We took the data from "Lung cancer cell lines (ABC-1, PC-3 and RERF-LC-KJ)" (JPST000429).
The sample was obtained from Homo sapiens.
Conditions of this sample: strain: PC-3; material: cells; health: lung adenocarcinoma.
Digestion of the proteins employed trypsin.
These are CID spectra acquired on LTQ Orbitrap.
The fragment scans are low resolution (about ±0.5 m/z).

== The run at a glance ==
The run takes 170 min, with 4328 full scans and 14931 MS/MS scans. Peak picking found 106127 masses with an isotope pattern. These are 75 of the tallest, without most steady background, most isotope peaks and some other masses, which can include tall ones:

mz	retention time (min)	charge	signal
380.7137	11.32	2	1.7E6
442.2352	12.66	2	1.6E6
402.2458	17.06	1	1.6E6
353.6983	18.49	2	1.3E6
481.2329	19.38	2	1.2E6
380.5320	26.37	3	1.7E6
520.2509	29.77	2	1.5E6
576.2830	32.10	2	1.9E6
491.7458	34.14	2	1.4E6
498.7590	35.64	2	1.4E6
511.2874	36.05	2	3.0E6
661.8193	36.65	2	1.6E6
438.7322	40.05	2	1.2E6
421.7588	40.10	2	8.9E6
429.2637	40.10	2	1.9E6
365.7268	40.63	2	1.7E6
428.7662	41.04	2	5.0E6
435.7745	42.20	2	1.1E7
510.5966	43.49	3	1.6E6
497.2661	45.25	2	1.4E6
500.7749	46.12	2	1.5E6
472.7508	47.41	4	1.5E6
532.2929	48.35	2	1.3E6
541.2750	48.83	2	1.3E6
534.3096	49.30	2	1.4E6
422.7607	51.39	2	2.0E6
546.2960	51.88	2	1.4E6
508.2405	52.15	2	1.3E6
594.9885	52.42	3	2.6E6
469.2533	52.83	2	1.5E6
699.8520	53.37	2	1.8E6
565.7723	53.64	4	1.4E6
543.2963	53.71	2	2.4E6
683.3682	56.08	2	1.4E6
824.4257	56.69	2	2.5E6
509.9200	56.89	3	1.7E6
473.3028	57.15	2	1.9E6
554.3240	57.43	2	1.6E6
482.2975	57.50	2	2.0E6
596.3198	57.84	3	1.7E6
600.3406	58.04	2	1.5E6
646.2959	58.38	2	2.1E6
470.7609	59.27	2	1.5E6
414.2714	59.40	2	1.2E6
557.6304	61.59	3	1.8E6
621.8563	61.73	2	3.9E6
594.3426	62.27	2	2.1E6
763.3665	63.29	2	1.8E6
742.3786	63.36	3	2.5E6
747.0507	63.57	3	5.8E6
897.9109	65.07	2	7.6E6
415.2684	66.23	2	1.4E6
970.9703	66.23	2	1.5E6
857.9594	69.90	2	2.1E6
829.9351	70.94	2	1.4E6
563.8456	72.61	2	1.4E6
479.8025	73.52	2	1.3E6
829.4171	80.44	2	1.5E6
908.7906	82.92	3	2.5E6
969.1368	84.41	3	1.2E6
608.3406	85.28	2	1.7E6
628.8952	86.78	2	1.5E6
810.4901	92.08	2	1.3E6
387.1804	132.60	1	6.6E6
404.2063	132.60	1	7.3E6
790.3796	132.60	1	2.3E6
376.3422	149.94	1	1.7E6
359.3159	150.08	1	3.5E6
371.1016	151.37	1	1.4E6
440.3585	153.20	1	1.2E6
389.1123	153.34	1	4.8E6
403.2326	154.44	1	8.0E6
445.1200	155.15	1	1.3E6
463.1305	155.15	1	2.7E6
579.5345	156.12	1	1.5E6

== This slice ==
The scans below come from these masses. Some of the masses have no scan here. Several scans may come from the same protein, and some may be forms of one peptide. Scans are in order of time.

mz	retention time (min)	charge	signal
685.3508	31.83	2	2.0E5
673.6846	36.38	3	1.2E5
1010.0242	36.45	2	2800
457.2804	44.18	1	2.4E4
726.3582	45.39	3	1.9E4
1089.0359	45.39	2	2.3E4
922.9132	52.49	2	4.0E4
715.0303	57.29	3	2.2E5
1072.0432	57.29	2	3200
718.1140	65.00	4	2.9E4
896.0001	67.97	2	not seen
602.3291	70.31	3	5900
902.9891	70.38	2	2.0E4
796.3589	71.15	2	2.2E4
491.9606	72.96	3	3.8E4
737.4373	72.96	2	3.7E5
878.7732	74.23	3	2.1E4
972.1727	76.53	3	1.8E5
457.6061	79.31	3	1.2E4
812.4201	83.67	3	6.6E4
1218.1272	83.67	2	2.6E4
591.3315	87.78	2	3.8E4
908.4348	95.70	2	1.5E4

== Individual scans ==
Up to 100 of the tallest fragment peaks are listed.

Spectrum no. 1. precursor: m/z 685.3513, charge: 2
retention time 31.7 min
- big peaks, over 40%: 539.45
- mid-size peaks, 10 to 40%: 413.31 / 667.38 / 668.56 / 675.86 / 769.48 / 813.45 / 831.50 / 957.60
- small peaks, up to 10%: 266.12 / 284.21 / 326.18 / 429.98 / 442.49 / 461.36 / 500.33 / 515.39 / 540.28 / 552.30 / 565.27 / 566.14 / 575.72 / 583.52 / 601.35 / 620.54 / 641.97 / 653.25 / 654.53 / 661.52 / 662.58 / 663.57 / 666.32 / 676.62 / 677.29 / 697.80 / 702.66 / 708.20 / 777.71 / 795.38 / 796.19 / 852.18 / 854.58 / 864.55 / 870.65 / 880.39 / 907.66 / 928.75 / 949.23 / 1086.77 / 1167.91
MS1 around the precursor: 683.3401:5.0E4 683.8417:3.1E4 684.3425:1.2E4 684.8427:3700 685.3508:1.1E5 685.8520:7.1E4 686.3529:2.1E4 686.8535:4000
Peaks accounted for: 266.12 = b3-H2O, 413.31 = b4, 442.49 = y4, 500.33 = b5, 539.45 = y5, 540.28 = y5+i, 583.52 = b6-H2O, 601.35 = b6, 641.97 = y12^2, 702.66 = b7, 769.48 = y7, 813.45 = b8-H2O, 831.50 = b8, 870.65 = y8, 928.75 = b9, 957.60 = y9, 1086.77 = y10
Top hit: SPVESTTEPPAVR
Conf.: firm
Other contenders: nothing close

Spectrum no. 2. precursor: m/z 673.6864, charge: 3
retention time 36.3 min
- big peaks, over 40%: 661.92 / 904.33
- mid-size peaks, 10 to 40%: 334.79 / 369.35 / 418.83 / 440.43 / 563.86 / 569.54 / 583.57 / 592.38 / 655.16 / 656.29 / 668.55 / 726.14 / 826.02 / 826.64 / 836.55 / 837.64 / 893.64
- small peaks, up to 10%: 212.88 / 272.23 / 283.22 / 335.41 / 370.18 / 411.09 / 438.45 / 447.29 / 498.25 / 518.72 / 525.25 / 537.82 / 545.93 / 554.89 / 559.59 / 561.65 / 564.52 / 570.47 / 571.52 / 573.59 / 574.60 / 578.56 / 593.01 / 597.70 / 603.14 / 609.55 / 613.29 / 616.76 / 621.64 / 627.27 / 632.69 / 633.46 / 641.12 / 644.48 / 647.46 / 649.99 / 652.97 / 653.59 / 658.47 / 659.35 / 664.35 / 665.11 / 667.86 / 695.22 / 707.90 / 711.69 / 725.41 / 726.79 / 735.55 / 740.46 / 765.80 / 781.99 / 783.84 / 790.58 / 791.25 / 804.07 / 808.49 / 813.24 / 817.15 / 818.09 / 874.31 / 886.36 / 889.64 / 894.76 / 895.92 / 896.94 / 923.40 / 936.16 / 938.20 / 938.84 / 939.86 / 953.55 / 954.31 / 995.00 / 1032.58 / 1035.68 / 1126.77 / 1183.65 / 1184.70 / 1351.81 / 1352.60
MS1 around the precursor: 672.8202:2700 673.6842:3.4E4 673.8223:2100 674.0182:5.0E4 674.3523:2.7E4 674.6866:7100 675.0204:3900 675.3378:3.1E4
Peaks accounted for: 272.23 = y2, 334.79 = y6^2, 369.35 = y3, 370.18 = y3+i, 418.83 = y8^2, 440.43 = y4, 447.29 = y9^2, 554.89 = b11-H2O^2, 563.86 = b11^2, 569.54 = b5, 583.57 = b12-H2O^2, 592.38 = b12^2, 603.14 = y18^3, 641.12 = b13^2, 668.55 = y6, 726.14 = y15^2, 790.58 = b16^2, 804.07 = y16^2, 817.15 = b17-H2O^2, 826.02 = b17^2, 836.55 = y8, 837.64 = y8+i, 893.64 = y9, 894.76 = y9+i, 904.33 = y18^2, 1126.77 = b11, 1183.65 = b12, 1184.70 = b12+i, 1351.81 = b14
Top hit: IVAERPGTNSTGPAPMAPPR
Conf.: firm
Other contenders: nothing close

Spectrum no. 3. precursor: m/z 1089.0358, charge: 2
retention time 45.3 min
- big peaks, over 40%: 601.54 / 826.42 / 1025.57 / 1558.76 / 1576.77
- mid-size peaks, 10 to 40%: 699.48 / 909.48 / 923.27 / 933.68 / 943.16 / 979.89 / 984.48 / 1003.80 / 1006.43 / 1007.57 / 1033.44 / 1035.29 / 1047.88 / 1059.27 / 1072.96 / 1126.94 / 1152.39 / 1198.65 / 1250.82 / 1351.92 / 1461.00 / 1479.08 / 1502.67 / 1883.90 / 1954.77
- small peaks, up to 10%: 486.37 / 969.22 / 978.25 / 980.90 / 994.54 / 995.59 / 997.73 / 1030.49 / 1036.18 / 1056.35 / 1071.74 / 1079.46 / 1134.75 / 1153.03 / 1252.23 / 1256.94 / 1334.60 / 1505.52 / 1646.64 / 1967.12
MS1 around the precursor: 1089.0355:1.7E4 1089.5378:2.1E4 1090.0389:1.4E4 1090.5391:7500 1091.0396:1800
Peaks accounted for: 486.37 = a7 or y5-H2O, 601.54 = y6, 699.48 = b9, 826.42 = y9, 909.48 = y10-H2O, 984.48 = y11, 1007.57 = b13-H2O, 1025.57 = b13, 1152.39 = y13, 1250.82 = b16, 1334.60 = b17-NH3, 1351.92 = b17, 1505.52 = b19, 1558.76 = b20-H2O, 1576.77 = b20, 1646.64 = y19-NH3, 1883.90 = b23
Top hit: GAAAAATGQPGTAPAGTPGAPPLAGM(+15.99)
Conf.: good
Other contenders: nothing close

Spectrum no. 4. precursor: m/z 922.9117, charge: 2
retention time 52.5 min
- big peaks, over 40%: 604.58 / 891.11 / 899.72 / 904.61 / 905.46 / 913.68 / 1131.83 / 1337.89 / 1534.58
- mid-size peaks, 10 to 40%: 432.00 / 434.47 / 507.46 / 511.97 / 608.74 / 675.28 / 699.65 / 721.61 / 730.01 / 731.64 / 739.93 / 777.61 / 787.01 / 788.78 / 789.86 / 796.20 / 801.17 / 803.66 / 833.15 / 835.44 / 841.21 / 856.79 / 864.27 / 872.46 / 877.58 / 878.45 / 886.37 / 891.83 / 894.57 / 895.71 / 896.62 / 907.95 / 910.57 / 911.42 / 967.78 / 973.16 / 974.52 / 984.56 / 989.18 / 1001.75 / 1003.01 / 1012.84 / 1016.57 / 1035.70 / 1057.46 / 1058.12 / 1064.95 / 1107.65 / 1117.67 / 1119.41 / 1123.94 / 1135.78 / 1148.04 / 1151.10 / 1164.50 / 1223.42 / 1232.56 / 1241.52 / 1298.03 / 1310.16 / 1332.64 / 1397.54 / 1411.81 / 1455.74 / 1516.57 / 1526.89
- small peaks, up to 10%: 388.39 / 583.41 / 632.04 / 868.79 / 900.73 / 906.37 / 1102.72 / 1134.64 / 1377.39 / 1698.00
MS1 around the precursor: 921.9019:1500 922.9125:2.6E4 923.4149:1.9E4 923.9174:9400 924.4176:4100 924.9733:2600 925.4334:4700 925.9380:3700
Peaks accounted for: 511.97 = b4, 604.58 = y6, 675.28 = y7, 801.17 = a7, 841.21 = y16^2, 911.42 = b8-NH3, 913.68 = parent-H2O^2, 1016.57 = y10, 1057.46 = b9, 1131.83 = y11, 1223.42 = b11-H2O, 1232.56 = y12, 1241.52 = b11, 1411.81 = b13, 1534.58 = y15
Top hit: YM(+15.99)SNTTDVELAGLDGDK
Conf.: firm
Other contenders: nothing close

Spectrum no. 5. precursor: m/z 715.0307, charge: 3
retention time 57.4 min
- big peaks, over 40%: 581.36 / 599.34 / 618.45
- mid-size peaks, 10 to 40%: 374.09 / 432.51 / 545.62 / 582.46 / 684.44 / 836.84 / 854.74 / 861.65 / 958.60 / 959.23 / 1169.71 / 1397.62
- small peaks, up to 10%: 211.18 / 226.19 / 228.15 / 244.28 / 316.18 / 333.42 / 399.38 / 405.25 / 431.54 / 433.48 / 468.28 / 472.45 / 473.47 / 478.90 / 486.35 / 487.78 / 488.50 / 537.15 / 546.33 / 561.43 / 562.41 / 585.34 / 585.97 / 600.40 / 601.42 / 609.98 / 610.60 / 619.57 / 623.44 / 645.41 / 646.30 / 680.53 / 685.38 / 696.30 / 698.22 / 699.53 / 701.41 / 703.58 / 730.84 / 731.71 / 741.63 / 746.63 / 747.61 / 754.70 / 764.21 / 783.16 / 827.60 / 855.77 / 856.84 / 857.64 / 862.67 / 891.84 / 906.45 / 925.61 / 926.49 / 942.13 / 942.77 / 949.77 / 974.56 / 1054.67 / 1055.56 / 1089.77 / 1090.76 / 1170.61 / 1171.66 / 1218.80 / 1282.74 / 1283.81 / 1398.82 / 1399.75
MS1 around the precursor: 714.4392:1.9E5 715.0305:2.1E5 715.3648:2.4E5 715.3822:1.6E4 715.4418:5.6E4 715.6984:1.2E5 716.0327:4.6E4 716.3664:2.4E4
Peaks accounted for: 333.42 = y3, 374.09 = y7^2, 431.54 = y8^2, 432.51 = y4, 433.48 = y4+i, 472.45 = b4, 473.47 = b4+i, 545.62 = y10^2, 561.43 = y5, 562.41 = y5+i, 585.34 = b11^2, 609.98 = y11^2, 618.45 = y6, 619.57 = y6+i, 645.41 = y12^2, 684.44 = b6, 685.38 = b6+i, 699.53 = b13^2, 730.84 = y14^2, 741.63 = b7, 746.63 = y7, 747.61 = y7+i, 836.84 = y16^2, 854.74 = b8, 855.77 = b8+i, 856.84 = b16^2, 861.65 = y8, 862.67 = y8+i, 925.61 = b9, 926.49 = b9+i, 958.60 = y18^2, 974.56 = y9, 1054.67 = b10, 1055.56 = b10+i, 1089.77 = y10, 1090.76 = y10+i, 1169.71 = b11, 1170.61 = b11+i, 1282.74 = b12, 1283.81 = b12+i, 1397.62 = b13, 1398.82 = b13+i
Top hit: ARPFPDGLAEDIDKGEVSAR
Conf.: firm
Other contenders: nothing close

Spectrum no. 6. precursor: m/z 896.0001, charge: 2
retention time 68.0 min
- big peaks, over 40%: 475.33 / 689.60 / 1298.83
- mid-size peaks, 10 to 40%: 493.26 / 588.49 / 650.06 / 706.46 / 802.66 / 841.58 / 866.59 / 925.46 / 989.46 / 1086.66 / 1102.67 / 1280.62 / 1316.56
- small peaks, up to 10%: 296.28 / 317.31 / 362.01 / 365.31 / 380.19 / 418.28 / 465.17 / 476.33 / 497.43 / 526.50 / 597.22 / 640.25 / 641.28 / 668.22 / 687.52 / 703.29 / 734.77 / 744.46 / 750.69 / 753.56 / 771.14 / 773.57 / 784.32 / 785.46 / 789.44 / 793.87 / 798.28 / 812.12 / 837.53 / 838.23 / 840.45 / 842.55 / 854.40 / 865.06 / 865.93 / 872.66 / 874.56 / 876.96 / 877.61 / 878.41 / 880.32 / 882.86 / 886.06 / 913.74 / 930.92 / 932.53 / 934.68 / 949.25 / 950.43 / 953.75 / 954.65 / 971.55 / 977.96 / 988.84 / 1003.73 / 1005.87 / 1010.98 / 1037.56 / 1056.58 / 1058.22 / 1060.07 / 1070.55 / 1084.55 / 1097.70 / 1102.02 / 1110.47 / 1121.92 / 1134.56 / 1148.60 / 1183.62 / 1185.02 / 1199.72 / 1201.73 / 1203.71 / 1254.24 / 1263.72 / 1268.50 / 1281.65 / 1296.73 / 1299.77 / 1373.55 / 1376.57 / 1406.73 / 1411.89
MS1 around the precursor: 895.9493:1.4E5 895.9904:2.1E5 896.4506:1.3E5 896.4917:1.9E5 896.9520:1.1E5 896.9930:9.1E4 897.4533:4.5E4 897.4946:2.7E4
Peaks accounted for: 588.49 = b6, 689.60 = y6 or b7, 802.66 = y7, 872.66 = y8-NH3, 989.46 = b10, 1102.67 = b11 or y10, 1201.73 = b12, 1203.71 = y11
Top hit: SRSLSGTGRSLVGSWLK
Conf.: speculative
Other contenders: nothing close

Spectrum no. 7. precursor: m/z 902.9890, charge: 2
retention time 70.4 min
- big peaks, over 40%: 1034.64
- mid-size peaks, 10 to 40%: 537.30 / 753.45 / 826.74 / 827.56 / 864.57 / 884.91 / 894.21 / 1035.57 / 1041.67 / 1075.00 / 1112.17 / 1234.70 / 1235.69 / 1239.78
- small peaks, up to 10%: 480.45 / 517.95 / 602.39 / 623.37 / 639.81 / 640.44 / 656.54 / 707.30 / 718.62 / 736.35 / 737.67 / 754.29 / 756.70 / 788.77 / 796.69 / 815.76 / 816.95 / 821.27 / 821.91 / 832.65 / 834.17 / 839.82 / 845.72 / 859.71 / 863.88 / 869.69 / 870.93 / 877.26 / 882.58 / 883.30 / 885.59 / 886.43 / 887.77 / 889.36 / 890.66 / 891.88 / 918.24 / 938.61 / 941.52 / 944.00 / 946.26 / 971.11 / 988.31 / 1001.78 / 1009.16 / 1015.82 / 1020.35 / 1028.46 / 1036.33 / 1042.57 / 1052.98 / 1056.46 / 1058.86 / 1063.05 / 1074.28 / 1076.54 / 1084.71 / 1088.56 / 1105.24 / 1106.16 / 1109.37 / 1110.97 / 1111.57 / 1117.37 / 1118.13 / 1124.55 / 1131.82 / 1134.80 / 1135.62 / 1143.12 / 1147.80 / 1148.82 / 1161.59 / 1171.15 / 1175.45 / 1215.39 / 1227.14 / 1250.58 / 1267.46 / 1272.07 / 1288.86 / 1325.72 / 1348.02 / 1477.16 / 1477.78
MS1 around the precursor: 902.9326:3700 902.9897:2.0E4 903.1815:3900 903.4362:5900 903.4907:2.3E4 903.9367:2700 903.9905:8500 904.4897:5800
Peaks accounted for: 480.45 = y4, 537.30 = y5, 640.44 = b6-H2O, 753.45 = b7-H2O, 754.29 = b7-H2O+i, 894.21 = parent-H2O^2, 1034.64 = y10, 1035.57 = y10+i, 1147.80 = y11, 1148.82 = y11+i, 1234.70 = y12, 1235.69 = y12+i, 1325.72 = b13, 1348.02 = y13
Top hit: QTVEISLPLSTVGSVM(+15.99)K
Conf.: firm
Other contenders: nothing close

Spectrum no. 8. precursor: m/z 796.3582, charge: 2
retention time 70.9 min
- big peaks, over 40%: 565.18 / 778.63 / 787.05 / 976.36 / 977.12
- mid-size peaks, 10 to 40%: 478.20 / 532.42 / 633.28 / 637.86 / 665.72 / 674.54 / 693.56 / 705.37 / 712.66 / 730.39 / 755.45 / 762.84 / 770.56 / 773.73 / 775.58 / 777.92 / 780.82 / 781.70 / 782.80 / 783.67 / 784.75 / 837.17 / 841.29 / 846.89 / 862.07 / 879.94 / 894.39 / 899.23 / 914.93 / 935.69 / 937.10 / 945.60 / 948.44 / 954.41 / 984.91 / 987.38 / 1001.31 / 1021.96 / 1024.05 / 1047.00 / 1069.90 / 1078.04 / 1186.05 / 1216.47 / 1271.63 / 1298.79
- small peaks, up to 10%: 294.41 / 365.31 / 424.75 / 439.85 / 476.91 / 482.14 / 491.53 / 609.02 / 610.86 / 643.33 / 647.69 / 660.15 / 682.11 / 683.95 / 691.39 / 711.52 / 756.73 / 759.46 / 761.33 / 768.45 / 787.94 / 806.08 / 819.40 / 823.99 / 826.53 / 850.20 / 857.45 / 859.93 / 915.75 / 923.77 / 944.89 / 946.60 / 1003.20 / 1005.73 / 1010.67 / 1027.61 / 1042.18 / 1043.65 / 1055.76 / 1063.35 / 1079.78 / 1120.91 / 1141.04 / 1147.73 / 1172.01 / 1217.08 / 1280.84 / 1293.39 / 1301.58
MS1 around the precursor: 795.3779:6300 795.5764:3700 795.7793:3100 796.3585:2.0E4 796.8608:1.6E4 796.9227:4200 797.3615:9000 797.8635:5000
Peaks accounted for: 365.31 = y3, 478.20 = y4, 565.18 = y5, 787.05 = parent-H2O^2, 899.23 = b7, 954.41 = y8, 1216.47 = y10
Top hit: DFLDM(+15.99)NFQSLAM(+15.99)K
Conf.: firm
Other contenders: nothing close

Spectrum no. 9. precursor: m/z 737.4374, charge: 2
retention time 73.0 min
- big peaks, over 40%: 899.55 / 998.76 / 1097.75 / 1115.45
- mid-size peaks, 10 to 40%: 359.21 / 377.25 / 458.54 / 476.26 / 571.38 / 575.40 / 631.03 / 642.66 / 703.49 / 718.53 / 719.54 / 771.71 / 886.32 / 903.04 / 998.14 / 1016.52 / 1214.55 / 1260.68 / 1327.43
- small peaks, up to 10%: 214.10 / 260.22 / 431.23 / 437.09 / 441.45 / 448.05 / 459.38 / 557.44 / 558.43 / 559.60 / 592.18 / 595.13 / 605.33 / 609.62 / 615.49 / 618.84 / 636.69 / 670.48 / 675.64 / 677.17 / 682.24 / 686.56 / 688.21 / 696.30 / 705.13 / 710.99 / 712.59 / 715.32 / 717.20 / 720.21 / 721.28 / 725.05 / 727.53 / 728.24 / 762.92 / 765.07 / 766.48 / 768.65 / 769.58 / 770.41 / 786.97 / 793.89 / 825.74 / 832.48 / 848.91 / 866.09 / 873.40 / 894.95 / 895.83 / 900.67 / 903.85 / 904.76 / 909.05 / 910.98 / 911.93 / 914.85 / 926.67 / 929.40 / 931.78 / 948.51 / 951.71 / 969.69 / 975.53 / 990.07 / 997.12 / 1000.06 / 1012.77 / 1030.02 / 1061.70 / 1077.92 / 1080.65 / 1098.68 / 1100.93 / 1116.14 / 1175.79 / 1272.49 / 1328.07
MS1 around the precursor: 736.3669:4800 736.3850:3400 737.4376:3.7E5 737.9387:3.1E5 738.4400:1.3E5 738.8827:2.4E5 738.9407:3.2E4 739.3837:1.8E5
Peaks accounted for: 214.10 = b2, 260.22 = y2, 359.21 = y3 or b3-H2O, 377.25 = b3, 458.54 = y4, 476.26 = b4, 558.43 = b5-NH3, 559.60 = b5-NH3+i, 571.38 = y5, 575.40 = b5, 631.03 = y11^2, 642.66 = y6, 688.21 = y12^2, 703.49 = b6, 771.71 = y7, 832.48 = b7, 886.32 = b8-NH3, 899.55 = y8, 900.67 = y8+i, 998.76 = y9, 1016.52 = b9, 1080.65 = y10-NH3, 1097.75 = y10, 1115.45 = b10, 1214.55 = b11, 1260.68 = y11
Top hit: VNYVVQEAIVVIK
Conf.: firm
Other contenders: nothing close

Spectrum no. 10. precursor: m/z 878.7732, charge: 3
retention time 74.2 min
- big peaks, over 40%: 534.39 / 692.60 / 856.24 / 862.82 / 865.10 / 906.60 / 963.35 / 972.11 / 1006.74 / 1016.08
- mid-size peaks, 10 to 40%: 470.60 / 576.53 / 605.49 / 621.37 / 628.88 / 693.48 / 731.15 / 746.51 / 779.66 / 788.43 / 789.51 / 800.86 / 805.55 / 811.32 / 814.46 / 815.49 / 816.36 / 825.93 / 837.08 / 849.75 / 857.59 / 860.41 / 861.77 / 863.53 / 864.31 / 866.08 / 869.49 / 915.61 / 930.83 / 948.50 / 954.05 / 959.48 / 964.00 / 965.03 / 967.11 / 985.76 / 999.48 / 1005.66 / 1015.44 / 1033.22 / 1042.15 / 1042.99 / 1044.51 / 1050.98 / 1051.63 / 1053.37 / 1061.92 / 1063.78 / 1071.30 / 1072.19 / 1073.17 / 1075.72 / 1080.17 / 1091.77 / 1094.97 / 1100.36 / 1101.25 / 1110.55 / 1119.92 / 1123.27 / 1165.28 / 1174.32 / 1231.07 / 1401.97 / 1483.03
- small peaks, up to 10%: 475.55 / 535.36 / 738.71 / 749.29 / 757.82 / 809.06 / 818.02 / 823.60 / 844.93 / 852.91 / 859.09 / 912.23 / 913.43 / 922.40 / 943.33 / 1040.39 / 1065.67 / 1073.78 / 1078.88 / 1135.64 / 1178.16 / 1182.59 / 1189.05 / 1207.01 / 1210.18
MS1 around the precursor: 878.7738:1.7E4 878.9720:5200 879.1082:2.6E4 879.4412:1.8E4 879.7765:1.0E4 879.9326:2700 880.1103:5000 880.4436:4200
Peaks accounted for: 534.39 = y4, 535.36 = y4+i, 605.49 = y5, 692.60 = y6, 805.55 = y7, 815.49 = b15^2, 856.24 = b16-H2O^2, 865.10 = b16^2, 906.60 = y8, 915.61 = b17^2, 972.11 = b18^2, 1005.66 = y9, 1006.74 = b19-H2O^2, 1015.44 = b19^2, 1042.15 = b20-H2O^2, 1050.98 = b20^2, 1174.32 = b22^2
Top hit: SGLFTNTEPHSITEDVTISAVM(+15.99)LR
Conf.: firm
Other contenders: nothing close

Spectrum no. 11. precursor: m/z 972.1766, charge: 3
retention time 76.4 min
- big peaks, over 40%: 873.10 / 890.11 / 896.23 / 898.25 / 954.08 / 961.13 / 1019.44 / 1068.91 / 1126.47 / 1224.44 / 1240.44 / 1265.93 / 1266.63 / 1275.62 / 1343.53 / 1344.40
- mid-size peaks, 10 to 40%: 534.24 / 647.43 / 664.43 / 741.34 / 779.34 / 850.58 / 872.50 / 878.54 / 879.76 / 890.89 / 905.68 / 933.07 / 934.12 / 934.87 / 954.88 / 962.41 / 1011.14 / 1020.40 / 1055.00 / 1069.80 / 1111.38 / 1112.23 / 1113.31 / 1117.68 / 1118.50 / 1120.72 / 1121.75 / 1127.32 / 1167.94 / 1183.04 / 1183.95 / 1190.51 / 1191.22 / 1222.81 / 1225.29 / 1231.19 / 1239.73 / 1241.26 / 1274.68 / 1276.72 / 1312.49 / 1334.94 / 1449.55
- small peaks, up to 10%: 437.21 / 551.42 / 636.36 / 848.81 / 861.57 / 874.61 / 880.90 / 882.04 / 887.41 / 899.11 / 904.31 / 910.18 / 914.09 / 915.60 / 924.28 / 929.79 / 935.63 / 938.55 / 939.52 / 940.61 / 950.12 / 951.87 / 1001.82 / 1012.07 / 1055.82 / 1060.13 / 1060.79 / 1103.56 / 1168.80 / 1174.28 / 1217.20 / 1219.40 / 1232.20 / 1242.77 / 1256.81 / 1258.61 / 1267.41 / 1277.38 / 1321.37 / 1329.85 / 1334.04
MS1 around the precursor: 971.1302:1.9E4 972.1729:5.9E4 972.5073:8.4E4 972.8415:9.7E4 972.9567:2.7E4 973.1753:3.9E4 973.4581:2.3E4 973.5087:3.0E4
Peaks accounted for: -
Top hit: no peptide assigned

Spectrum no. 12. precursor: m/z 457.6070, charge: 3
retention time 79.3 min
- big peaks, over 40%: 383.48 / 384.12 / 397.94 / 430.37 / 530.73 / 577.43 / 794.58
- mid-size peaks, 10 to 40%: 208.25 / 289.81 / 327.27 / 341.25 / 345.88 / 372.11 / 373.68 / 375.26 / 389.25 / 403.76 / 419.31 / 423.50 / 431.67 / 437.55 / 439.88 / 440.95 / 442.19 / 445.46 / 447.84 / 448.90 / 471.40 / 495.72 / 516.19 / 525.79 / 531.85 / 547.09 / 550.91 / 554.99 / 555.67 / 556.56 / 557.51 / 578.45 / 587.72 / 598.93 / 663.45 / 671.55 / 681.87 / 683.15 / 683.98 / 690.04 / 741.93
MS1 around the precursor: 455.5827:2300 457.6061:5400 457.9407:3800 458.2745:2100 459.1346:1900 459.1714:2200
Peaks accounted for: 341.25 = b6^2, 345.88 = y6^2, 397.94 = b7^2, 430.37 = y4, 471.40 = b8^2, 556.56 = b10^2, 577.43 = y5, 578.45 = y5+i, 794.58 = b7
Top hit: TLHTDILFGLIK
Conf.: fair
Other contenders: nothing close

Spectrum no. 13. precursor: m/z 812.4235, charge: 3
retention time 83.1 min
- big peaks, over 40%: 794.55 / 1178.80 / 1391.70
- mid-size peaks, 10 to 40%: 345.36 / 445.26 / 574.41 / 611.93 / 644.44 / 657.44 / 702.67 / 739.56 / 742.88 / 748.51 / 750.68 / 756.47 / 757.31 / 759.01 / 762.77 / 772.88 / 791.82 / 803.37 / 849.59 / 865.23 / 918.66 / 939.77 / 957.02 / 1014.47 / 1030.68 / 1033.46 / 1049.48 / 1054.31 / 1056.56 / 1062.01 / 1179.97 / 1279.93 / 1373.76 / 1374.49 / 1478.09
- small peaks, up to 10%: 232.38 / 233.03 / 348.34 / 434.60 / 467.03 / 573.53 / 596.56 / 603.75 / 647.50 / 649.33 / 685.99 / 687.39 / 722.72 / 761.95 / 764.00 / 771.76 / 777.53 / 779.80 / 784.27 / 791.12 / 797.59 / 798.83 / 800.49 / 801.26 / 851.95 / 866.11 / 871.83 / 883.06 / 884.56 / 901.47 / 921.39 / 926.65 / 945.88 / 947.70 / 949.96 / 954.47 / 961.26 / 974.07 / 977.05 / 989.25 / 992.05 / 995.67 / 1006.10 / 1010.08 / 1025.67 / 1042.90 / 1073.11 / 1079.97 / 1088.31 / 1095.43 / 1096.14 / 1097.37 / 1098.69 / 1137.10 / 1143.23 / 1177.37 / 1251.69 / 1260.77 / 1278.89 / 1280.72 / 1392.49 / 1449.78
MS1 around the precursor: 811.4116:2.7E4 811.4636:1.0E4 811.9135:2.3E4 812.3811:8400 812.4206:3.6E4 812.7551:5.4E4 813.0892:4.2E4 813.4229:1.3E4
Peaks accounted for: 644.44 = y11^2, 772.88 = y14^2, 794.55 = b9, 945.88 = b20^2, 1030.68 = y9
Top hit: APSPAPSSVPLGSEKPSNVSQDRK
Conf.: good
Other contenders: nothing close

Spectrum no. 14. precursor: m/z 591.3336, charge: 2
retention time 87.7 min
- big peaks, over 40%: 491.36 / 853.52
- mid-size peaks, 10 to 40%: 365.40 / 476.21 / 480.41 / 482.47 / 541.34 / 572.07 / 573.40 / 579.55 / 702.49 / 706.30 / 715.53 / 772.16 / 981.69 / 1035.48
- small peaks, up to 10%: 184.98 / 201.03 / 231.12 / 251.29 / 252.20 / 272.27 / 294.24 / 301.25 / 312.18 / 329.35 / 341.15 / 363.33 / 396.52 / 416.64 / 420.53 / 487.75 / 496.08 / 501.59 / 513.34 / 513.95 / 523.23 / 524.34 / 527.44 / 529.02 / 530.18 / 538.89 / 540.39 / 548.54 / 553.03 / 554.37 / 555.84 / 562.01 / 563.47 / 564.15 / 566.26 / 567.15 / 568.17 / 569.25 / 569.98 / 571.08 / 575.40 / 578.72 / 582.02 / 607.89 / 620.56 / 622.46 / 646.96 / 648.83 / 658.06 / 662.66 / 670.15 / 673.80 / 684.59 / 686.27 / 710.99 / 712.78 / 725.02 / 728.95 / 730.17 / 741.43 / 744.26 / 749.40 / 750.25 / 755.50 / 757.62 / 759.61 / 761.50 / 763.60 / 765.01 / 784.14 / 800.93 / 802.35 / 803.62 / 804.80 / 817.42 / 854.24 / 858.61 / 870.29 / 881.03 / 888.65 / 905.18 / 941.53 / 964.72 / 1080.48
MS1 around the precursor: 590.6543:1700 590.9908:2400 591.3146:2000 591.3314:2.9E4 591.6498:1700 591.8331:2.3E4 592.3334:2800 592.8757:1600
Peaks accounted for: 201.03 = b2, 301.25 = a3, 312.18 = b3-NH3, 329.35 = b3, 480.41 = y4, 482.47 = y8-H2O^2, 491.36 = y8^2, 573.40 = b5, 684.59 = b6-H2O, 702.49 = b6, 853.52 = y7, 981.69 = y8, 1035.48 = b9
Top hit: TVKMLEYLGK
Conf.: good
Other contenders: nothing close

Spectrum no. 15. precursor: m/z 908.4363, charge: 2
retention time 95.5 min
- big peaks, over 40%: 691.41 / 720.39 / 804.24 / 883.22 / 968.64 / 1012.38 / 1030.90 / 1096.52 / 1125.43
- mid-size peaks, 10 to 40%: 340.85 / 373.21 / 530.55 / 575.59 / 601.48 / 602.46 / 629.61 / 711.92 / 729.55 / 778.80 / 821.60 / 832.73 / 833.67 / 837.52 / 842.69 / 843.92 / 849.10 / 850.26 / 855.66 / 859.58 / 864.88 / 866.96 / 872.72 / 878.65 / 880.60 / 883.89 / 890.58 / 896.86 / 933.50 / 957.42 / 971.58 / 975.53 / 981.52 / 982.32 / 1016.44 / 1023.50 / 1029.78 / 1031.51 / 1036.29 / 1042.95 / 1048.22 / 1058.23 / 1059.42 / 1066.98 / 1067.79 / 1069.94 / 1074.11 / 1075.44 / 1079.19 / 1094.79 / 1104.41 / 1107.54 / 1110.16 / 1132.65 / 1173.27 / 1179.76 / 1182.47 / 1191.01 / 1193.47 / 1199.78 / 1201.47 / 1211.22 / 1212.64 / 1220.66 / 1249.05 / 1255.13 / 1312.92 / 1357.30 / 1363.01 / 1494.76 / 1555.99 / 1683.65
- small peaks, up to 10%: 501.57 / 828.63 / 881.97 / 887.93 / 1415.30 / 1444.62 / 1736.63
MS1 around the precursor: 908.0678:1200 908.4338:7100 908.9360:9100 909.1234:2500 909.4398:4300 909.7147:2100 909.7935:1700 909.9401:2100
Peaks accounted for: 373.21 = b4, 691.41 = y6, 720.39 = b7, 804.24 = y7, 883.22 = b8, 933.50 = y8, 1012.38 = b9, 1096.52 = y9, 1107.54 = b10-H2O, 1125.43 = b10, 1212.64 = b11, 1683.65 = b15
Top hit: STAISLFYELSENDLN
Conf.: good
Other contenders: nothing close

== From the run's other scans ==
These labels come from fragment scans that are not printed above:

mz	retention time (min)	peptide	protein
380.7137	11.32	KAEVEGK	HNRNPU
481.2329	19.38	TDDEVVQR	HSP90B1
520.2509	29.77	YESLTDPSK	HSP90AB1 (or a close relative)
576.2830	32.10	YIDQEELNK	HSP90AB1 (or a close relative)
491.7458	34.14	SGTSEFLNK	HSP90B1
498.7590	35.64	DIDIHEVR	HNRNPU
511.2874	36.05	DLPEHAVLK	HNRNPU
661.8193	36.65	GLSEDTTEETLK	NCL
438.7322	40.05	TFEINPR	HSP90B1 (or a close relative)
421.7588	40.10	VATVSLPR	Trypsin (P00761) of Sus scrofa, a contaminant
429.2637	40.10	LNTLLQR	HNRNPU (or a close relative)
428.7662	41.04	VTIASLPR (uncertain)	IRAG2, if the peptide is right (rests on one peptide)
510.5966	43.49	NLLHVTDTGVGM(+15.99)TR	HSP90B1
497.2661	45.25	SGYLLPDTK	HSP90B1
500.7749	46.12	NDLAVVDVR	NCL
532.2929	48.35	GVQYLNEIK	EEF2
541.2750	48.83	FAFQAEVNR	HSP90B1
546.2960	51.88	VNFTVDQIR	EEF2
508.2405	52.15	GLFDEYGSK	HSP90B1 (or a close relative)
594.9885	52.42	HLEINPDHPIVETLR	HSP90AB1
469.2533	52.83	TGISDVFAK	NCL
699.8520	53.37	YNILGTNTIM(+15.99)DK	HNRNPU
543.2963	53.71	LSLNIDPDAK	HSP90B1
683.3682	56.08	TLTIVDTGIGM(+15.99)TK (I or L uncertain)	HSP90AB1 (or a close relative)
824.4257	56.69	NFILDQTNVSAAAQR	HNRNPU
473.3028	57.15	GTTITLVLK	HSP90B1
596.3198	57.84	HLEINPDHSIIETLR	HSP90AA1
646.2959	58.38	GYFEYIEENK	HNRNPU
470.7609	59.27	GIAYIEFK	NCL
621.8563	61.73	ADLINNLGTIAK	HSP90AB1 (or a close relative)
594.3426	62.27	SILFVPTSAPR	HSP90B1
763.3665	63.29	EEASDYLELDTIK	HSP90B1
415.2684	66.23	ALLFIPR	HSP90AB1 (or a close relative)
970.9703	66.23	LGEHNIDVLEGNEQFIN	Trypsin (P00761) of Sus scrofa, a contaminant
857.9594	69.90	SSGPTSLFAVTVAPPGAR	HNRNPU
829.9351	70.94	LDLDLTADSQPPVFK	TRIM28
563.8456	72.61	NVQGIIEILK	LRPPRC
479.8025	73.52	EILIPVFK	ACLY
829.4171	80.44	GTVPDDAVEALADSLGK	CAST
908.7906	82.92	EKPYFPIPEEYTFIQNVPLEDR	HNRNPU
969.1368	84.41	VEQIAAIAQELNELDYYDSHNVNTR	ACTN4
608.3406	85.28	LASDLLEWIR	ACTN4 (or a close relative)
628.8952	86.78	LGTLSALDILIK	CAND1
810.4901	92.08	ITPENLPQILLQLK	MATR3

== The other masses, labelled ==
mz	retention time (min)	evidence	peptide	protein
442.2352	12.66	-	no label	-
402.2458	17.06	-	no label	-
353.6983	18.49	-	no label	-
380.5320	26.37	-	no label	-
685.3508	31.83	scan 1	SPVESTTEPPAVR	SEC24C
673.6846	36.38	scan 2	IVAERPGTNSTGPAPMAPPR	TRIM28
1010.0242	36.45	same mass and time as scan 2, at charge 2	IVAERPGTNSTGPAPMAPPR	TRIM28
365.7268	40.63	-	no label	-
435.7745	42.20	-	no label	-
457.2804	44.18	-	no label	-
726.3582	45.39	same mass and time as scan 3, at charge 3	GAAAAATGQPGTAPAGTPGAPPLAGM(+15.99)	TRIM28
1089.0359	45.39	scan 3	GAAAAATGQPGTAPAGTPGAPPLAGM(+15.99)	TRIM28
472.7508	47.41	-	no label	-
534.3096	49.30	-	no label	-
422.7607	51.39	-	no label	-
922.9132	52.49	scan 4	YM(+15.99)SNTTDVELAGLDGDK	SEC24C
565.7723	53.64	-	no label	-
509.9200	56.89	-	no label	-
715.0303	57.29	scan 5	ARPFPDGLAEDIDKGEVSAR	EEF2
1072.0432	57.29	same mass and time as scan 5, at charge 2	ARPFPDGLAEDIDKGEVSAR	EEF2
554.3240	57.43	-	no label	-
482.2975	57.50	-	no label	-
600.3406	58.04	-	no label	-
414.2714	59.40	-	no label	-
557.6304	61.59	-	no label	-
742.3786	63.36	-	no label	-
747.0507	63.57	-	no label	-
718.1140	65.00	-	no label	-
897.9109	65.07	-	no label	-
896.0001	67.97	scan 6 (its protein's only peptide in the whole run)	SRSLSGTGRSLVGSWLK (only a guess)	KIAA0930, if the peptide is right (rests on one peptide)
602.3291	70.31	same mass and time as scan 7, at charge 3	QTVEISLPLSTVGSVM(+15.99)K	AP1B1
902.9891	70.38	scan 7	QTVEISLPLSTVGSVM(+15.99)K	AP1B1
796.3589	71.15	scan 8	DFLDM(+15.99)NFQSLAM(+15.99)K	PPP1R13L
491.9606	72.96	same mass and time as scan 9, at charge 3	VNYVVQEAIVVIK	AP1B1
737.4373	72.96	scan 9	VNYVVQEAIVVIK	AP1B1
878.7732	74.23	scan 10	SGLFTNTEPHSITEDVTISAVM(+15.99)LR	NUP107
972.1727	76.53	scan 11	no label	-
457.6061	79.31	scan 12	TLHTDILFGLIK (uncertain)	-
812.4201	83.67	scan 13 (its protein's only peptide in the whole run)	APSPAPSSVPLGSEKPSNVSQDRK	ANKRD17 (rests on one peptide)
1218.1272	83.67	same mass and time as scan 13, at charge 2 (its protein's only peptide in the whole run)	APSPAPSSVPLGSEKPSNVSQDRK	ANKRD17 (rests on one peptide)
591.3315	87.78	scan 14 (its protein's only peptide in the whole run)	TVKMLEYLGK	CASP5 (rests on one peptide)
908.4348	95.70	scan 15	STAISLFYELSENDLN	EEF2
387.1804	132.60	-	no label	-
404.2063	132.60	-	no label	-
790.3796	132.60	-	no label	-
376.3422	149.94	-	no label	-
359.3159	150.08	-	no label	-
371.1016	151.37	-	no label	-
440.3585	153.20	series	probably an ethoxylated polymer, in a series 44.026 Da apart in neutral mass	-
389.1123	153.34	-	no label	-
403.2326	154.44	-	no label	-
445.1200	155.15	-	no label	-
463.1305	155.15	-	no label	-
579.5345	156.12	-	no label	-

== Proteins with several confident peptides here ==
- Scans 1 and 4: 2 peptides of Protein transport protein Sec24C (SEC24C, P53992). These scans cover residues 771-787 and 957-969 of its 1094 residues.
- Scans 2 and 3: 2 peptides of Transcription intermediary factor 1-beta (TRIM28, Q13263). These scans cover residues 408-427 and 525-550 of its 835 residues.
- Scans 5 and 15: 2 peptides of Elongation factor 2 (EEF2, P13639). These scans cover residues 72-87 and 606-625 of its 858 residues.
- Scans 7 and 9: 2 peptides of AP-1 complex subunit beta-1 (AP1B1, Q10567). These scans cover residues 403-415 and 789-805 of its 949 residues.